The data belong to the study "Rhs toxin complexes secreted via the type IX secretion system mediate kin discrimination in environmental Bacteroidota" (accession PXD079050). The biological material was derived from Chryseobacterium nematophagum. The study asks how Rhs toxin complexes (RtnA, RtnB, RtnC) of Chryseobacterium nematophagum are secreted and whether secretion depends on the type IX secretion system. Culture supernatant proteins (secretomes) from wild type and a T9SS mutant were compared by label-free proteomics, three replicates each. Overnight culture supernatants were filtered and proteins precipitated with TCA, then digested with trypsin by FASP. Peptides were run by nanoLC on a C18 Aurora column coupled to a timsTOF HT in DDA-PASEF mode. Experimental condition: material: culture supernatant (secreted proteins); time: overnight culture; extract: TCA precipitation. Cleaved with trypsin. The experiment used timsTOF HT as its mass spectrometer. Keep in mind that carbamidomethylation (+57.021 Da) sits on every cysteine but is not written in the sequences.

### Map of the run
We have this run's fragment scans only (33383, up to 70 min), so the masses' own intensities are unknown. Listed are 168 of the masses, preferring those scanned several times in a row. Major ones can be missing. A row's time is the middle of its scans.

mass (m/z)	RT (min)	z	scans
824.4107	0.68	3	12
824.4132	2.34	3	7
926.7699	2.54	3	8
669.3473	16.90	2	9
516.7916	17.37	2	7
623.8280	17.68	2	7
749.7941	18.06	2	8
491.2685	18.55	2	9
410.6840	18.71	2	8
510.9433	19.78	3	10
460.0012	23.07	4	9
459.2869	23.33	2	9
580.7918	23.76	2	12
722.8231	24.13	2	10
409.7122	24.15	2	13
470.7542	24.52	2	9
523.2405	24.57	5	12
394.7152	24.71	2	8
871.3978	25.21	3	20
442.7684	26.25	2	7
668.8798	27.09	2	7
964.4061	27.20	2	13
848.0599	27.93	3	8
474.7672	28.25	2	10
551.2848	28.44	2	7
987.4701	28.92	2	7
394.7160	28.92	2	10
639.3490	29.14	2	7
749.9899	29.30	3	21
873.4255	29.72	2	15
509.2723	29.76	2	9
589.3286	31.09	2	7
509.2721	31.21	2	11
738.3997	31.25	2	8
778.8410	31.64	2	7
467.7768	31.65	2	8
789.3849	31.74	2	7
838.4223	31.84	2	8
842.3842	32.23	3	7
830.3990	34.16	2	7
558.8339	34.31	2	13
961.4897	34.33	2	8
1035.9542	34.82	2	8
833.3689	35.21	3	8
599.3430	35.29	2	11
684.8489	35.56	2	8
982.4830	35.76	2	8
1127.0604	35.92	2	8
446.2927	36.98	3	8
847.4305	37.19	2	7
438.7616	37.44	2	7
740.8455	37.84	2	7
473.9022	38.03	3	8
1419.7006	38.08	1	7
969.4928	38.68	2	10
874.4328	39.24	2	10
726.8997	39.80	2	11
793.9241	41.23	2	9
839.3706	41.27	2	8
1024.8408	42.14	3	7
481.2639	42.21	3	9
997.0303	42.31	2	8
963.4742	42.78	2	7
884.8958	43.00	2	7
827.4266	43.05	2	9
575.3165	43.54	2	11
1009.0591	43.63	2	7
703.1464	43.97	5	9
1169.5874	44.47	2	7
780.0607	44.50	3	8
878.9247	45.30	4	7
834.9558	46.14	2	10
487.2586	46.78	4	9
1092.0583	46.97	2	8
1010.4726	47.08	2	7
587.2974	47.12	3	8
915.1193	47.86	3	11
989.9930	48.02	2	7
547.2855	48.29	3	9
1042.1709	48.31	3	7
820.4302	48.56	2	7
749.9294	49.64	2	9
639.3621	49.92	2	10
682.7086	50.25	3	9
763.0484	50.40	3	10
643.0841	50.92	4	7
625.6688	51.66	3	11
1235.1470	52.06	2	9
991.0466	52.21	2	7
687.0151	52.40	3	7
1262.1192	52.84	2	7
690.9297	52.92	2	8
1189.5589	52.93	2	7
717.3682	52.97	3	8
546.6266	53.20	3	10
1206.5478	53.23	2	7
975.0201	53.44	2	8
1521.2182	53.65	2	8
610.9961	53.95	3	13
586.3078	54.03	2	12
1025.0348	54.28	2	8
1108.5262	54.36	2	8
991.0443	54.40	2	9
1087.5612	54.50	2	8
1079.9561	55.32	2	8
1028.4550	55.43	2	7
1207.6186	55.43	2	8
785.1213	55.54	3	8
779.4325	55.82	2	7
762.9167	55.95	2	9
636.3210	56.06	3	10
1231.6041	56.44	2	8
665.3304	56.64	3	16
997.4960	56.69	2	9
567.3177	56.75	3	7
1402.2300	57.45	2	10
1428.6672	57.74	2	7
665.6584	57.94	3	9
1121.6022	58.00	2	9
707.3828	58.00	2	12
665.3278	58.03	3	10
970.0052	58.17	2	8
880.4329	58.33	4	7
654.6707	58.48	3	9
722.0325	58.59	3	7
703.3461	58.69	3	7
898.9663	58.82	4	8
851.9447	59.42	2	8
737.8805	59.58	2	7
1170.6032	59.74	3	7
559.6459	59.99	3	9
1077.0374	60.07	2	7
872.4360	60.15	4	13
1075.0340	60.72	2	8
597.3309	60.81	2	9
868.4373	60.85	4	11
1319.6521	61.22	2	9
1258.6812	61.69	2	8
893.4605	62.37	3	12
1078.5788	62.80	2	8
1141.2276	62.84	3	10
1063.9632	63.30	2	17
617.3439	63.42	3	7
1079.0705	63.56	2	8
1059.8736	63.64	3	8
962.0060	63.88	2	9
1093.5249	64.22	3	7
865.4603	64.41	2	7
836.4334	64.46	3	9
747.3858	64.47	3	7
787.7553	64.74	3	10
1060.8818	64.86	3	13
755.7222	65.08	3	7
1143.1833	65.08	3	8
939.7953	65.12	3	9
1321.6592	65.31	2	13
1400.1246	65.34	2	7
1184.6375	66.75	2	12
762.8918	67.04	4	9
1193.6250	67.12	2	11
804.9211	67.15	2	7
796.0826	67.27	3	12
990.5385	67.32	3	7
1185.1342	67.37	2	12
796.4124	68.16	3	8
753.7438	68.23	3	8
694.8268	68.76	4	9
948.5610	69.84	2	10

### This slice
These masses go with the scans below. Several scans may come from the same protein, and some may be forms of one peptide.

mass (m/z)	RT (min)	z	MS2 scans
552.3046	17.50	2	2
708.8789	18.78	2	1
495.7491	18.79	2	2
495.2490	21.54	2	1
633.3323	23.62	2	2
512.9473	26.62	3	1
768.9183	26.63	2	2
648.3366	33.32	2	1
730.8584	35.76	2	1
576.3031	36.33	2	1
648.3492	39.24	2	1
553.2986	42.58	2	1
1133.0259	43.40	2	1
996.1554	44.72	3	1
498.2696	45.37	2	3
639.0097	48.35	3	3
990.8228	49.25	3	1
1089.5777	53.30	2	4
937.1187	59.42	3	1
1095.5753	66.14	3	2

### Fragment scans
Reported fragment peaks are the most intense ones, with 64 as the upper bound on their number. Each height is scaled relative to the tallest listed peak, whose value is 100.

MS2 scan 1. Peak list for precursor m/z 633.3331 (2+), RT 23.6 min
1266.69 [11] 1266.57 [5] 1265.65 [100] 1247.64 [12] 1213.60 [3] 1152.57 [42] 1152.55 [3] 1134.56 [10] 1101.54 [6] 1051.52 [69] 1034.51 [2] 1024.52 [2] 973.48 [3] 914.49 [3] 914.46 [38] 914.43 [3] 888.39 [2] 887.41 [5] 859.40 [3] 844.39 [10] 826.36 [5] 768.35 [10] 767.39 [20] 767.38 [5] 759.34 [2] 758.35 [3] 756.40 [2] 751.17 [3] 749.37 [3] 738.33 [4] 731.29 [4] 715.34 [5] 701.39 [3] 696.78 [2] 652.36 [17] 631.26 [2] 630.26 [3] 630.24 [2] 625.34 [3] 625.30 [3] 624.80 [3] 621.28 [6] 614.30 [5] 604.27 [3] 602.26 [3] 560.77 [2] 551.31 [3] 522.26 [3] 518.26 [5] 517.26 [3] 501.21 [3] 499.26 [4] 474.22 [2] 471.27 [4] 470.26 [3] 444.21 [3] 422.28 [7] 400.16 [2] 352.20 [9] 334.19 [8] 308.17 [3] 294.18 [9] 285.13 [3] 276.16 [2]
Explained peaks: 294.18: y2; 422.28: y3; 551.31: y4; 652.36: y5; 767.39: y6; 914.46: y7; 1051.52: y8; 1152.57: y9; 352.20: b3; 499.26: b4; 614.30: b5; 715.34: b6; 844.39: b7; 517.26: y8-H2O²⁺; 1134.56: y9-H2O; 334.19: b3-H2O; 826.36: b7-H2O; 1101.54: b9-H2O; 1265.65: precursor; 474.22: internal DTEK; 501.21: internal THFD
Ranked matches:
1) ITHFDTEKFK, 0.99

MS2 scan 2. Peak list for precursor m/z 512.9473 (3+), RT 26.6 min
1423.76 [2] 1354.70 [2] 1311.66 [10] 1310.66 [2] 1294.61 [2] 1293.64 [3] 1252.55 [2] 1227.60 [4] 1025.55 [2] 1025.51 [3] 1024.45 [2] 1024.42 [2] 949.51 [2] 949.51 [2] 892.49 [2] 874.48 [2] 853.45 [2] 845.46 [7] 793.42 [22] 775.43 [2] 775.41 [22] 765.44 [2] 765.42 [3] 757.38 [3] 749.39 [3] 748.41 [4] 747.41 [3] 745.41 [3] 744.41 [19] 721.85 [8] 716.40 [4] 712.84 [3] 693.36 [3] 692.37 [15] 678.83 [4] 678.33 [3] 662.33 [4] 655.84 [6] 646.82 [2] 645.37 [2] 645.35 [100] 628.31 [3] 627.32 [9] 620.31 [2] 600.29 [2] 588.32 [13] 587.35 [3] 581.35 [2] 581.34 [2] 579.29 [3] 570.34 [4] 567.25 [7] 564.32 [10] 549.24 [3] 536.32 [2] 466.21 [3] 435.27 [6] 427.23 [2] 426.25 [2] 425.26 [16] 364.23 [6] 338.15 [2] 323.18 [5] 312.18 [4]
Explained peaks: 312.18: y2; 425.26: y3; 588.32: y4; 645.35: y5; 323.18: y5²⁺; 744.41: y6; 845.46: y7; 1310.66: y11; 655.84: y11²⁺; 1423.76: y12; 364.23: b3; 435.27: b4; 564.32: b5; 692.37: b6; 793.42: b7; 892.49: b8; 949.51: b9; 628.31: y5-NH3; 1293.64: y11-NH3; 646.82: y11-H2O²⁺; 775.41: b7-H2O; 874.48: b8-H2O; 536.32: a5; 765.42: a7; 338.15: internal HAE; 466.21: internal HAEQ
Ranked matches:
1) ILHAEQTVGYIHR, 0.99

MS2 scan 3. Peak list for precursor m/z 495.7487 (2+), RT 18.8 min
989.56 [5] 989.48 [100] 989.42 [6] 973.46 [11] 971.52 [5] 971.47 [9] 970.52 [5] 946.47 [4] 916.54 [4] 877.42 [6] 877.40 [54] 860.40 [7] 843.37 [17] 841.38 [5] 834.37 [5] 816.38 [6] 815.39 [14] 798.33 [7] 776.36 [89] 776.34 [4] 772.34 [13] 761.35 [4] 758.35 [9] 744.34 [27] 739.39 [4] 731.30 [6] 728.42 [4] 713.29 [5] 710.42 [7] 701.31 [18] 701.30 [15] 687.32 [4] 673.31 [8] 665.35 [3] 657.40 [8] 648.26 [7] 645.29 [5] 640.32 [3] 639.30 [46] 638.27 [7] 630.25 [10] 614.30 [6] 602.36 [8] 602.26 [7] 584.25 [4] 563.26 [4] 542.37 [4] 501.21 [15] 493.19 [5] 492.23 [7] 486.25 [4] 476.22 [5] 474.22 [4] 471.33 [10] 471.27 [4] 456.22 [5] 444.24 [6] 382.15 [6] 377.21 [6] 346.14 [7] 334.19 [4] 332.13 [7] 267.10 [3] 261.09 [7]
Against scan 1, this peptide measures about 275.17 Da lighter. Shared peaks include scan 1's b5. Shifted by that mass: that scan's y5 to 377.21 (y3 here), y6 to 492.23 (y4 here), y7 to 639.30 (y5 here), y8 to 776.36 (y6 here), y9 to 877.40 (y7 here).
Explained peaks: 377.21: y3; 492.23: y4; 639.30: y5; 776.36: y6; 877.40: y7; 614.30: b5; 474.22: y4-H2O; 758.35: y6-H2O; 860.40: y7-NH3; 334.19: b3-H2O; 493.19: internal FDTE; 501.21: internal THFD
Ranked matches:
1) ITHFDTEK, 0.98

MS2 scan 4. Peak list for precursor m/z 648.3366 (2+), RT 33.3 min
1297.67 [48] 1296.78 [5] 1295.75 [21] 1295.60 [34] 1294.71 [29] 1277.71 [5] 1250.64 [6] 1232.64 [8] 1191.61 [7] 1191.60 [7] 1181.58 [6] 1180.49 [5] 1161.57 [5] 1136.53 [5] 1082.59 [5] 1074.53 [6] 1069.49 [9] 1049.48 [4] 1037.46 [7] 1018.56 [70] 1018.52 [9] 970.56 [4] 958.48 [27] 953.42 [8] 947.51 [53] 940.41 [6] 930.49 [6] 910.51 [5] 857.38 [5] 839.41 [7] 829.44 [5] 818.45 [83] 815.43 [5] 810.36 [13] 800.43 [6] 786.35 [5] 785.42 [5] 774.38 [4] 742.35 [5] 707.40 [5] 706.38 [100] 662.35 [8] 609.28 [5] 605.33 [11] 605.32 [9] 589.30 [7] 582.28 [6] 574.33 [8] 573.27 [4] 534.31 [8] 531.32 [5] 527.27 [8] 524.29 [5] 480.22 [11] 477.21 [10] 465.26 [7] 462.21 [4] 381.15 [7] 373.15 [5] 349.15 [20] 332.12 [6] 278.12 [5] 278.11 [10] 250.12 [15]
Explained peaks: 605.32: y5; 706.38: y6; 947.51: y8; 1018.56: y9; 278.11: b2; 349.15: b3; 477.21: b4; 930.49: y8-NH3; 465.26: y8-H2O²⁺; 332.12: b3-NH3; 573.27: b5-NH3; 774.38: b7-H2O; 250.12: a2
Ranked matches:
1) NYAQITTLTDR, 0.99

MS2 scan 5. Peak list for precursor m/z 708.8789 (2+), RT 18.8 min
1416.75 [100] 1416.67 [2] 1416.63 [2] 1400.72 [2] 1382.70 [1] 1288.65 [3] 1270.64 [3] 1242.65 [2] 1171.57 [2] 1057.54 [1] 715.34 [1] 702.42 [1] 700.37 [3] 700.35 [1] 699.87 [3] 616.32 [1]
Explained peaks: 1270.64: b12; 1242.65: a12; 699.87: precursor-H2O²⁺; 700.37: precursor-NH3²⁺; 1416.75: precursor
Ranked matches:
1) NKANEVASQVQTK, 0.60

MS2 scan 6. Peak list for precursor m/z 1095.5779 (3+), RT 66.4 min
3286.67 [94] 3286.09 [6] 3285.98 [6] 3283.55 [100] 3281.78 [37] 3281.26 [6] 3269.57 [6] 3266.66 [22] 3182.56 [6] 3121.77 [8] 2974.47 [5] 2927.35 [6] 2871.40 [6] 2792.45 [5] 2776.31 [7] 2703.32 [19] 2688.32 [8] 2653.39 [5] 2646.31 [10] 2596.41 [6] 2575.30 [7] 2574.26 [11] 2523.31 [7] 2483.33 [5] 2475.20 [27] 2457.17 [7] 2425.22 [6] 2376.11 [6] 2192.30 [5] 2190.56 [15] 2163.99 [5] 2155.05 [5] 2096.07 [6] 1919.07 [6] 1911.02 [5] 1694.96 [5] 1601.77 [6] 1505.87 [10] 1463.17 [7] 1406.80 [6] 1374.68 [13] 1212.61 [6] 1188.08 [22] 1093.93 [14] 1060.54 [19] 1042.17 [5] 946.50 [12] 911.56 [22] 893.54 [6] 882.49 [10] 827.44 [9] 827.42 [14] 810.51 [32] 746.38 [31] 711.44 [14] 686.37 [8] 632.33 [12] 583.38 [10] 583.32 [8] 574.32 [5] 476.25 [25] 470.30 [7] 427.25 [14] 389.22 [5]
Explained peaks: 389.22: y4; 476.25: y5; 632.33: y7; 746.38: y8; 946.50: y10; 1060.54: y11; 1374.68: y13; 2475.20: y23; 2574.26: y24; 470.30: b5; 583.38: b6; 711.44: b8; 810.51: b9; 911.56: b10; 1406.80: b15; 1505.87: b16; 1911.02: b19; 2457.17: y23-H2O; 893.54: b10-H2O; 2792.45: b27-NH3
Ranked matches:
1) VVITGLGAVTPLGNNVEEFWQNSINGVSGANK, 0.90

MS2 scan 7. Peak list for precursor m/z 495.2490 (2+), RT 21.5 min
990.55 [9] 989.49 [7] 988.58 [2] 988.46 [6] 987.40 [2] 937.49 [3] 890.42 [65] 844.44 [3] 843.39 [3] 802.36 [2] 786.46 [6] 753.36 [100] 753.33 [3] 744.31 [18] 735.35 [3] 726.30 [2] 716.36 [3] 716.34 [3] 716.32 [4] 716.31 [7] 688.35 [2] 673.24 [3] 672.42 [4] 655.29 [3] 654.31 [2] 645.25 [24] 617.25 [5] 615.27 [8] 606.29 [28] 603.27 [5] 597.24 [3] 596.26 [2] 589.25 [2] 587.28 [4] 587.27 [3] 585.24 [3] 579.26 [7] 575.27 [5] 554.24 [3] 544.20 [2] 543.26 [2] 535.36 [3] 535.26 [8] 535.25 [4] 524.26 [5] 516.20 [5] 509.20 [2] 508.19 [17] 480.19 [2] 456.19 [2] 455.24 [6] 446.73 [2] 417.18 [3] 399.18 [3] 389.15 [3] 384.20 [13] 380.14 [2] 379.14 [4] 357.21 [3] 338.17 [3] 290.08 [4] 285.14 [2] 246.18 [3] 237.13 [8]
Explained peaks: 246.18: y2; 535.25: y4; 606.29: y5; 753.36: y6; 890.42: y7; 237.13: b2; 384.20: b3; 455.24: b4; 615.27: b5; 744.31: b6; 843.39: b7; 357.21: y3-H2O; 735.35: y6-H2O; 726.30: b6-H2O; 716.31: a6; 989.49: precursor; 285.14: internal HF; 290.08: internal CE; 379.14: internal FAC; 389.15: internal CEV; 508.19: internal FACE; 516.20: internal HFAC
Ranked matches:
1) VHFACEVK, 0.99

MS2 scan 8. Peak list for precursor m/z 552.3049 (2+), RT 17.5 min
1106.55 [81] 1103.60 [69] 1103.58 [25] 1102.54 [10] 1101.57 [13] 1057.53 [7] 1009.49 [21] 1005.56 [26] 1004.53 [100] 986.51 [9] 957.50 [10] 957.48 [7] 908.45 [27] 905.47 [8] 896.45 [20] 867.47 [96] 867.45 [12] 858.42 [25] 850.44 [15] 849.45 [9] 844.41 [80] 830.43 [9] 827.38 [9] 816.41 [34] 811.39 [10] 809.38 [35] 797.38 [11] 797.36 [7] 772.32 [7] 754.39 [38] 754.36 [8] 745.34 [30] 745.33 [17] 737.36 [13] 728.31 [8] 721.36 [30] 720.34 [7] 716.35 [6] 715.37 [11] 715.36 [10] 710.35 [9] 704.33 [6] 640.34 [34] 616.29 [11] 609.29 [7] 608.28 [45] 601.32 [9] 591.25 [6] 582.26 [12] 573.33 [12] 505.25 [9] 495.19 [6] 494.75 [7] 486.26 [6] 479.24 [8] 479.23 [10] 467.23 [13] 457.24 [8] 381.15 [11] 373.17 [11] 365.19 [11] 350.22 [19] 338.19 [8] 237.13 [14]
Explained peaks: 640.34: y5; 754.39: y6; 867.47: y7; 1004.53: y8; 237.13: b2; 350.22: b3; 601.32: b5; 715.36: b6; 844.41: b7; 957.50: b8; 479.24: b8²⁺; 486.26: y4-NH3; 737.36: y6-NH3; 849.45: y7-H2O; 850.44: y7-NH3; 986.51: y8-H2O; 827.38: b7-NH3; 573.33: a5; 816.41: a7; 1103.60: precursor; 365.19: internal HLN; 381.15: internal HNE; 479.23: internal LNHN
Ranked matches:
1) VHLNHNEIK, 0.99

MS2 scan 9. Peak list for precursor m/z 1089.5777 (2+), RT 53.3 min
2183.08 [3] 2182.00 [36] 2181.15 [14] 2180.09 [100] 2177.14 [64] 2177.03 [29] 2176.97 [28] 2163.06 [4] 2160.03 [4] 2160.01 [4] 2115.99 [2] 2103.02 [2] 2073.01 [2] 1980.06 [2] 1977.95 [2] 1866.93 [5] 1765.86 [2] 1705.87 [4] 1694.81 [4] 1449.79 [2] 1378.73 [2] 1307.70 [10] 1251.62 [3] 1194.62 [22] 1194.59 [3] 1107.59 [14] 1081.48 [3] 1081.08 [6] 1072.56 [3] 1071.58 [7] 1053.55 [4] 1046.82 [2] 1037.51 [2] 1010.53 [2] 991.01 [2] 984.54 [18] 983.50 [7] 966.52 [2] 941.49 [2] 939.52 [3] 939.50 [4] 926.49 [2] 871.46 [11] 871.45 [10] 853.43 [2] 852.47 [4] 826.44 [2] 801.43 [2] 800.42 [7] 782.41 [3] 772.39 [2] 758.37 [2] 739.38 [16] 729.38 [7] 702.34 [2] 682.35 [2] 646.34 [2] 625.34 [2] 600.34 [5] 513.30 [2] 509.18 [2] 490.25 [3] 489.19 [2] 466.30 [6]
Explained peaks: 625.34: y5; 682.35: y6; 739.38: y7; 852.47: y8; 939.50: y9; 1010.53: y10; 1107.59: y11; 1194.62: y12; 1307.70: y13; 1378.73: y14; 1449.79: y15; 1866.93: y20; 983.50: y21²⁺; 513.30: b6; 600.34: b7; 729.38: b8; 800.42: b9; 871.45: b10; 984.54: b11; 1071.58: b12; 782.41: b9-H2O; 853.43: b10-H2O; 966.52: b11-H2O; 1053.55: b12-H2O; 1081.08: precursor-NH3²⁺
Ranked matches:
1) VIVSGGSEAAISPASIGGFSIMK, 0.99

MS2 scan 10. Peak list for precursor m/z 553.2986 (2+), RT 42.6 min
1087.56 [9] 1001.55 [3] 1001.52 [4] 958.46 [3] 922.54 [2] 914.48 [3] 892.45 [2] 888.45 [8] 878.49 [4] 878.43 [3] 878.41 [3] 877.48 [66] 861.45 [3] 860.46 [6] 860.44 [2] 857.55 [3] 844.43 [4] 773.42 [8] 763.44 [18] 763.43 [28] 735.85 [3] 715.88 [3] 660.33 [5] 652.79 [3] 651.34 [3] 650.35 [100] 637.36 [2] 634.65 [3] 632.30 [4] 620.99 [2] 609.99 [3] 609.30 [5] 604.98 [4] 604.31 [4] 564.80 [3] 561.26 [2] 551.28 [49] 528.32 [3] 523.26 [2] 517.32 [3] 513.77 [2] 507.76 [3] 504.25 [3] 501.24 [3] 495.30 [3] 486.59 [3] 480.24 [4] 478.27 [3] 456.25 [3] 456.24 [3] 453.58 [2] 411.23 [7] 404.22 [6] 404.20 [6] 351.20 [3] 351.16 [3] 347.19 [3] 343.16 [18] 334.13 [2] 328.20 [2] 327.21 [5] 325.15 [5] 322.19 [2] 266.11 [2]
Explained peaks: 347.19: y3; 404.22: y4; 551.28: y5; 650.35: y6; 763.43: y7; 877.48: y8; 343.16: b3; 456.25: b4; 888.45: b8; 860.46: y8-NH3; 325.15: b3-H2O
Ranked matches:
1) DINIVFGEAK, 0.99

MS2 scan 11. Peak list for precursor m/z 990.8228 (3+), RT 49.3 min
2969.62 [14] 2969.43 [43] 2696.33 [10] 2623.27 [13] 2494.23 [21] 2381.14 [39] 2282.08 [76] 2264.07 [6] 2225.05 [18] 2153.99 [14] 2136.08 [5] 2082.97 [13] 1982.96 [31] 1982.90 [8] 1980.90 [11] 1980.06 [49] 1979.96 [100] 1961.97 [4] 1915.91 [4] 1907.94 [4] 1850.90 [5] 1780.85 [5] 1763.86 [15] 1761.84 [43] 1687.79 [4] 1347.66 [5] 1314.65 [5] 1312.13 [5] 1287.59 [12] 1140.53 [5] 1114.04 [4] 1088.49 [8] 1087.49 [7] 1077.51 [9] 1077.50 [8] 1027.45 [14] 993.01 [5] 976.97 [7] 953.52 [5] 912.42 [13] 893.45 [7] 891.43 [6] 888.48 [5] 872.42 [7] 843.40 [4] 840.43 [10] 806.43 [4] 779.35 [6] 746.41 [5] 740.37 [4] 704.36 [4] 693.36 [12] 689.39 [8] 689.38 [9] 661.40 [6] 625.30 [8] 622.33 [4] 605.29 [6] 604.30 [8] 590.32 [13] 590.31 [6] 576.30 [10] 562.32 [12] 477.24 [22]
Explained peaks: 1850.90: y18; 2082.97: y20; 2153.99: y21; 1077.51: y21²⁺; 2225.05: y22; 2282.08: y23; 2381.14: y24; 2494.23: y25; 2623.27: y26; 1312.13: y26²⁺; 1347.66: y27²⁺; 477.24: b4; 590.32: b5; 689.39: b6; 746.41: b7; 888.48: b9; 1980.90: b19; 1761.84: y17-H2O; 2264.07: y23-H2O; 562.32: a5
Ranked matches:
1) IYAELVGAAMTADAYHMTAPHPDGVGAIK, 0.90

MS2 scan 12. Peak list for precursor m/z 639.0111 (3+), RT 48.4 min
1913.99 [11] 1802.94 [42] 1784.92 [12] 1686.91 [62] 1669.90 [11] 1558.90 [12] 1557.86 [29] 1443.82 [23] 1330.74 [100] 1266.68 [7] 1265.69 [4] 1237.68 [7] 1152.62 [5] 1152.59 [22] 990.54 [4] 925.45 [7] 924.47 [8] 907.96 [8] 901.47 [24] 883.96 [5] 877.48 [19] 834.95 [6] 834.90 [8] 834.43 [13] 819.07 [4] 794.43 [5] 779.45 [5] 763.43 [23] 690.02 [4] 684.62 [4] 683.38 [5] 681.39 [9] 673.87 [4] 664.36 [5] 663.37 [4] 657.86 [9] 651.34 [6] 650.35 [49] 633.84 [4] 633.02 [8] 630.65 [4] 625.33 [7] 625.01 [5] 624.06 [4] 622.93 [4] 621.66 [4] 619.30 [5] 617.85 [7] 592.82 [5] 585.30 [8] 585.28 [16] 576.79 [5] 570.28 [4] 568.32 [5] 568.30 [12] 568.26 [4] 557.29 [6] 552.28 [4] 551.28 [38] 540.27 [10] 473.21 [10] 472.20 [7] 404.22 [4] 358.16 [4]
Relative to scan 10, this peptide measures about 809.43 Da heavier. The peaks in common include that scan's y4, y5, y6, y7 and y8. Moved by the same mass: scan 10's b3 to 1152.59 (b10 here), b4 to 1265.69 (b11 here).
Explained peaks: 404.22: y4; 551.28: y5; 650.35: y6; 763.43: y7; 877.48: y8; 1330.74: y12; 1443.82: y13; 1557.86: y14; 1686.91: y15; 901.47: y16²⁺; 358.16: b3; 472.20: b4; 585.28: b5; 925.45: b8; 1152.59: b10; 576.79: b10²⁺; 1265.69: b11; 1669.90: y15-NH3; 834.95: y15-H2O²⁺; 1784.92: y16-NH3; 568.26: b5-NH3; 673.87: b12-H2O²⁺; 1237.68: a11; 633.02: precursor-H2O³⁺; 681.39: internal PKDINI
Ranked matches:
1) IDENIPKDINIVFGEAK, 0.99

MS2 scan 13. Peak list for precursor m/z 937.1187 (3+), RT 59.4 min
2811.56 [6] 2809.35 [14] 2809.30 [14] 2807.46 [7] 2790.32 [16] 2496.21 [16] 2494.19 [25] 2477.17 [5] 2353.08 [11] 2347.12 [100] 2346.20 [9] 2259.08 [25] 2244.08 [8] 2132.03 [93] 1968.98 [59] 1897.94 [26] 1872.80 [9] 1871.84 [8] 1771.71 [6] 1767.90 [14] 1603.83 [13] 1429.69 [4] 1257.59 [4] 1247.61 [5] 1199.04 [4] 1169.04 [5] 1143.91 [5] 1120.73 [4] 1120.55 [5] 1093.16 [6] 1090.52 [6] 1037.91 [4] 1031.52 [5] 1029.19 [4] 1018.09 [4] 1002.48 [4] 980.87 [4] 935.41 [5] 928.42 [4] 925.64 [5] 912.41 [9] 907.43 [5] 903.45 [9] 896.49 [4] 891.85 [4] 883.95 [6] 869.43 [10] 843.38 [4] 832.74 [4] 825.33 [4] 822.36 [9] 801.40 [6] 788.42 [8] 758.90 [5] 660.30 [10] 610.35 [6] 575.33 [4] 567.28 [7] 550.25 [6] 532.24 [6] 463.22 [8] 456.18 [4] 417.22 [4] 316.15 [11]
Explained peaks: 788.42: y7; 903.45: y8; 758.90: y14²⁺; 1603.83: y15; 883.95: y16²⁺; 1897.94: y17; 1968.98: y18; 2132.03: y19; 2347.12: y21; 2494.19: y22; 1247.61: y22²⁺; 316.15: b3; 463.22: b4; 550.25: b5; 912.41: b8; 2477.17: y22-NH3; 532.24: b5-H2O; 660.30: b6-H2O
Ranked matches:
1) SDLFSQYAMYSTAEALKDSGLELNR, 0.90

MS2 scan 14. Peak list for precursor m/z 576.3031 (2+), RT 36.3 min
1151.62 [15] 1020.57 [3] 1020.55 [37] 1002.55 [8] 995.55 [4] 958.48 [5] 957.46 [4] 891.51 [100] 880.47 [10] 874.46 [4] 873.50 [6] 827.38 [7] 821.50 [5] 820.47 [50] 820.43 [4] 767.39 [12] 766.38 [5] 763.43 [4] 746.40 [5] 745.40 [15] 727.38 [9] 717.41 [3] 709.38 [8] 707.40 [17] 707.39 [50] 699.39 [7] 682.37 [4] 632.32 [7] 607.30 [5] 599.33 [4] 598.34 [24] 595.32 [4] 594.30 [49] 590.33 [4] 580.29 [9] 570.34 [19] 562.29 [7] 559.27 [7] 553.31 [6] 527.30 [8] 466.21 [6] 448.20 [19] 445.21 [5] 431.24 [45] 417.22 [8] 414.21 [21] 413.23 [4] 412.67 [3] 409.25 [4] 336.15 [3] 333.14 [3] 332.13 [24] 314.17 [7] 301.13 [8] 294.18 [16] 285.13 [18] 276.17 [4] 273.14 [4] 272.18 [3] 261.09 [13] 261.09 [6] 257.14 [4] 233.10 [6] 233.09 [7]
Explained peaks: 294.18: y2; 431.24: y3; 594.30: y4; 707.39: y5; 820.47: y6; 891.51: y7; 1020.55: y8; 261.09: b2; 332.13: b3; 445.21: b4; 414.21: y3-NH3; 1002.55: y8-H2O; 233.09: a2; 417.22: a4; 273.14: internal YH-CO; 285.13: internal HF; 301.13: internal YH; 314.17: internal EAL; 448.20: internal YHF; 527.30: internal LIYH
Ranked matches:
1) MEALIYHFK, 0.99

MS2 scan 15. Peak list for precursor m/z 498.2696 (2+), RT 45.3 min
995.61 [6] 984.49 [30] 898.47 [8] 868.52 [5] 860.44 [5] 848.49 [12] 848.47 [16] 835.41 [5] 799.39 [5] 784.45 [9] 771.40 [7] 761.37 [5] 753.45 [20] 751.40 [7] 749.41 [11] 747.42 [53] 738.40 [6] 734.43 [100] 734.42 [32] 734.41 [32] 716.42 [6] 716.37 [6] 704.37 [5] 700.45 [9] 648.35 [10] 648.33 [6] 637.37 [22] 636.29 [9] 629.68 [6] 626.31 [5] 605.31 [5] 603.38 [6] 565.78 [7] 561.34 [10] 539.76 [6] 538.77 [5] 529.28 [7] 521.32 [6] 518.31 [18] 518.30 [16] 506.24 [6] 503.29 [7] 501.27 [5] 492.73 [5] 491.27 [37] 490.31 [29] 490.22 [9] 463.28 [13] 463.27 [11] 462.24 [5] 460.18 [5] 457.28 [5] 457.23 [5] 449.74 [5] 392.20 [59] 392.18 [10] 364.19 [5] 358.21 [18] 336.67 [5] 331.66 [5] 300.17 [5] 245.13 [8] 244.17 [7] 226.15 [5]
Explained peaks: 244.17: y2; 490.31: y4; 637.37: y5; 734.42: y6; 848.47: y7; 506.24: b4; 226.15: y2-H2O; 636.29: b5-NH3
Ranked matches:
1) FNPFFVPK, 0.90

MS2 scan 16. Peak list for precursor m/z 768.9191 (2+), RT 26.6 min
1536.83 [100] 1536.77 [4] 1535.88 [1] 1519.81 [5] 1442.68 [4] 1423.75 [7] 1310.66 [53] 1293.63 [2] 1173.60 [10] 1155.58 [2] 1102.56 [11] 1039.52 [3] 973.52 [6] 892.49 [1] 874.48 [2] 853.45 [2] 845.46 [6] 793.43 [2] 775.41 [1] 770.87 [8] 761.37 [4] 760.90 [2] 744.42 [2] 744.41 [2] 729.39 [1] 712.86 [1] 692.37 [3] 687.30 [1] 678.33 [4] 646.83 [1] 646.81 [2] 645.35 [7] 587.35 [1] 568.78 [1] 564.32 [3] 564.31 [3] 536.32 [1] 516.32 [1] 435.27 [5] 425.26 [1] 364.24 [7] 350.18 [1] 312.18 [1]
The same neutral mass as scan 2, at another charge and at about the same time. Shared peaks include scan 2's b8, y2, y3, y5, y6, y7, y11 and y12.
Explained peaks: 312.18: y2; 425.26: y3; 645.35: y5; 744.41: y6; 845.46: y7; 973.52: y8; 1102.56: y9; 1173.60: y10; 1310.66: y11; 1423.75: y12; 364.24: b3; 435.27: b4; 564.31: b5; 692.37: b6; 793.43: b7; 892.49: b8; 1155.58: y10-H2O; 1293.63: y11-NH3; 646.83: y11-H2O²⁺; 775.41: b7-H2O; 874.48: b8-H2O; 536.32: a5; 1536.83: precursor
Ranked matches:
1) ILHAEQTVGYIHR, 0.99

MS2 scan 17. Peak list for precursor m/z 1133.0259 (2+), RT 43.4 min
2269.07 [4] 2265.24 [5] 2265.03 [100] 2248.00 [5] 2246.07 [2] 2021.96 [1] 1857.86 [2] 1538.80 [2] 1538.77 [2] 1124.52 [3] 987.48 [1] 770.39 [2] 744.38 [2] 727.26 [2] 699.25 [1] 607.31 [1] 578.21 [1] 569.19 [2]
Explained peaks: 607.31: y5; 744.38: y6; 987.48: y8; 1538.80: y13; 569.19: b4; 727.26: b6; 1124.52: precursor-NH3²⁺; 2265.03: precursor
Ranked matches:
1) MNYCSAPINNLGWHMTVEK, 0.90

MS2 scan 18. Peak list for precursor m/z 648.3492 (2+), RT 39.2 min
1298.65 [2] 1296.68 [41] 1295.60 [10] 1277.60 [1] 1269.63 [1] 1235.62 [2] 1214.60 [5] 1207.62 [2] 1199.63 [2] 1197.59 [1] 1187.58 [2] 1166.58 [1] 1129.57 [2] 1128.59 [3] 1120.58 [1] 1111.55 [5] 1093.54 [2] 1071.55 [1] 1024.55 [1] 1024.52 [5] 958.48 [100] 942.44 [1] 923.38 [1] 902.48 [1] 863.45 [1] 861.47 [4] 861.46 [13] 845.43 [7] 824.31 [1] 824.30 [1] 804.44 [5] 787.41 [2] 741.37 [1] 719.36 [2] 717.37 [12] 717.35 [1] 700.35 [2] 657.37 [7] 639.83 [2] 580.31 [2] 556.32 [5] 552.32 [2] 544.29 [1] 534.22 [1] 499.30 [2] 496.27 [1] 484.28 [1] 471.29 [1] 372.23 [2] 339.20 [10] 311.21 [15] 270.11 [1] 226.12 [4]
Explained peaks: 499.30: y4; 556.32: y5; 657.37: y6; 804.44: y7; 861.46: y8; 1024.52: y9; 1111.55: y10; 787.41: y7-NH3; 1093.54: y10-H2O; 1207.62: y11-NH3; 639.83: precursor-NH3²⁺
Ranked matches:
1) ALSYGFTGPNLR, 0.90

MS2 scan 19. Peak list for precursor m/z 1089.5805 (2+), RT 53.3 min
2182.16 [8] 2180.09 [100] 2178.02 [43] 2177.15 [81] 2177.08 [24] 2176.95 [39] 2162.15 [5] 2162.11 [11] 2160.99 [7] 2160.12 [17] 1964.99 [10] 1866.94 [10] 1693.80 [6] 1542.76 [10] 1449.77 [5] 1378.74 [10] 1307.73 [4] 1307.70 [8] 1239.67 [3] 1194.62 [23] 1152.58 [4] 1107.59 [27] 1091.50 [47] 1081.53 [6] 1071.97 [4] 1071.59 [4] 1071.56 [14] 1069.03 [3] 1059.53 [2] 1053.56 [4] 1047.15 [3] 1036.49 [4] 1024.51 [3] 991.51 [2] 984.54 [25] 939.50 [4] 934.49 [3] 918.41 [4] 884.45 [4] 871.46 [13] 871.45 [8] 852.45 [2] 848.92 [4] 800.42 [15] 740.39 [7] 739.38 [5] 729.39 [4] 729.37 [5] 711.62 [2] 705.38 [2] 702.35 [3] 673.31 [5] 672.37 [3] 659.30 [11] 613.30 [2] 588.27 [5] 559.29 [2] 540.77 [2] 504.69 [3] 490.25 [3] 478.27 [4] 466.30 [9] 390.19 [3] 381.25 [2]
Same precursor as scan 9 and at about the same time. Shared peaks include that scan's y8, y9, y11, y12, y13, y14, y15 and y20.
Explained peaks: 478.27: y4; 739.38: y7; 852.45: y8; 939.50: y9; 1107.59: y11; 1194.62: y12; 1307.70: y13; 1378.74: y14; 1449.77: y15; 1866.94: y20; 729.37: b8; 800.42: b9; 871.45: b10; 984.54: b11; 1071.56: b12; 1239.67: b14; 381.25: b4-H2O; 1053.56: b12-H2O
Ranked matches:
1) VIVSGGSEAAISPASIGGFSIMK, 0.90

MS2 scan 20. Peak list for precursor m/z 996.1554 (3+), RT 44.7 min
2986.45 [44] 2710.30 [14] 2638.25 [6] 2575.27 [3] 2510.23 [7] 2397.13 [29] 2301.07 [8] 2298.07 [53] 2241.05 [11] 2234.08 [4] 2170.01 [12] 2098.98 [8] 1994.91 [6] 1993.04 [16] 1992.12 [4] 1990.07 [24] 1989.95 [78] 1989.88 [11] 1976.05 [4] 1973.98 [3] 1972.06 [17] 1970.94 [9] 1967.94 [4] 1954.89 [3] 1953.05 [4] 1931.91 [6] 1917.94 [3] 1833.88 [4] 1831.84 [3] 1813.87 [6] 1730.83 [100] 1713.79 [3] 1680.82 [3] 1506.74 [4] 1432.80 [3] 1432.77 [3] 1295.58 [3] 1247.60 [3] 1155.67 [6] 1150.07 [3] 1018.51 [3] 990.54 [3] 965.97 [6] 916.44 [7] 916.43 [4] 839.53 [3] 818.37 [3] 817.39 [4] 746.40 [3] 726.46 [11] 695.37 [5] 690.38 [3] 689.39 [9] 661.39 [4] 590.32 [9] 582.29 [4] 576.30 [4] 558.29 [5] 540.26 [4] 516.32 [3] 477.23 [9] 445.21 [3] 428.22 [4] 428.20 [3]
Against scan 11, the neutral mass is about 16.00 Da heavier. The peaks in common include scan 11's b4, b5, b6 and b7. Shifted by that mass: that scan's y20 to 2098.98, y21 to 2170.01, y22 to 2241.05, y23 to 2298.07, y24 to 2397.13.
Explained peaks: 990.54: y10; 1680.82: y16; 1967.94: y19; 2098.98: y20; 2170.01: y21; 2241.05: y22; 2298.07: y23; 2397.13: y24; 2510.23: y25; 2710.30: y27; 477.23: b4; 590.32: b5; 689.39: b6; 746.40: b7; 2234.08: y23-CH4SO; 2575.27: y26-CH4SO; 661.39: a6; 2986.45: precursor
Ranked matches:
1) IYAELVGAAMTADAYHM[+15.9949]TAPHPDGVGAIK, 0.90

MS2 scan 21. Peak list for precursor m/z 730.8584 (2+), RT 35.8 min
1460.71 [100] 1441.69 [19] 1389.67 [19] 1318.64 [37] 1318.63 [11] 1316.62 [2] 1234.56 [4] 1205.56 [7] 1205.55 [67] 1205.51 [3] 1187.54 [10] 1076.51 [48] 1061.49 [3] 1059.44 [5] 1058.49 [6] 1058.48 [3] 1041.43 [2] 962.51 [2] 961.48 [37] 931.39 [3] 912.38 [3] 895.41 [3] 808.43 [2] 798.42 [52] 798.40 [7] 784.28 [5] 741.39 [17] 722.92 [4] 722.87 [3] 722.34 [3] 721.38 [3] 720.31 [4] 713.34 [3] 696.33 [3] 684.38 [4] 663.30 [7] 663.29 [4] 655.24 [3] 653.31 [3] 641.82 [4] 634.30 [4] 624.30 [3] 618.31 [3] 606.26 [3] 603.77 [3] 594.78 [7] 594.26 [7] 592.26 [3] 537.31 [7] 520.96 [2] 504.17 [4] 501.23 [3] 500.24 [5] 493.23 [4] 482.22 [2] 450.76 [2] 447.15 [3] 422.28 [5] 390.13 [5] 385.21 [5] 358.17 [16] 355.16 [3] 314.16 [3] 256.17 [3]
Explained peaks: none made
Ranked matches: no confident match

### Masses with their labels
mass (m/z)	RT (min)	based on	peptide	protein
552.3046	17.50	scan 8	VHLNHNEIK	fabF
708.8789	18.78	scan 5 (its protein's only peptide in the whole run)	NKANEVASQVQTK (uncertain)	YtxH domain-containing protein (A0A3M7LA72), if the peptide is right (rests on one peptide)
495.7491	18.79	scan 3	ITHFDTEK	fabF
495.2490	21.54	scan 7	VHFACEVK	fabF
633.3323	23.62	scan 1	ITHFDTEKFK	fabF
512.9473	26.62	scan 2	ILHAEQTVGYIHR	nuoD
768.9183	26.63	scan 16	ILHAEQTVGYIHR	nuoD
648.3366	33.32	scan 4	NYAQITTLTDR	nuoD
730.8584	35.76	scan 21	unassigned	-
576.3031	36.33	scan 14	MEALIYHFK	nuoD
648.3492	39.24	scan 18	ALSYGFTGPNLR	nuoD
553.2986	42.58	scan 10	DINIVFGEAK	fabF
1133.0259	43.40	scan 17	MNYCSAPINNLGWHMTVEK	nuoD
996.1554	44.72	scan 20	IYAELVGAAMTADAYHM[+15.9949]TAPHPDGVGAIK	fabF
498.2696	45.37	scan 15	FNPFFVPK	fabF
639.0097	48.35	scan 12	IDENIPKDINIVFGEAK	fabF
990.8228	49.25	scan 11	IYAELVGAAMTADAYHMTAPHPDGVGAIK	fabF
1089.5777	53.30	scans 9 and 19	VIVSGGSEAAISPASIGGFSIMK	fabF
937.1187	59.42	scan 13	SDLFSQYAMYSTAEALKDSGLELNR	fabF
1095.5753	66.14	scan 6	VVITGLGAVTPLGNNVEEFWQNSINGVSGANK	fabF

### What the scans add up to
- Scans 1, 3, 6, 7, 8, 9, 10, 11, 12, 13, 15, 19 and 20: 11 peptides of 3-oxoacyl-[acyl-carrier-protein] synthase 2 (fabF, A0A3M7LFS5). These scans cover residues 4-53, 59-67, 69-93, 129-136, 184-206, 253-281 and 370-386 of its 414 residues.
- Scans 2, 4, 14, 16, 17 and 18: 5 peptides of NADH-quinone oxidoreductase subunit D (nuoD, A0A3M7LFQ2). These scans cover residues 50-62, 72-101, 227-238 and 319-327 of its 407 residues.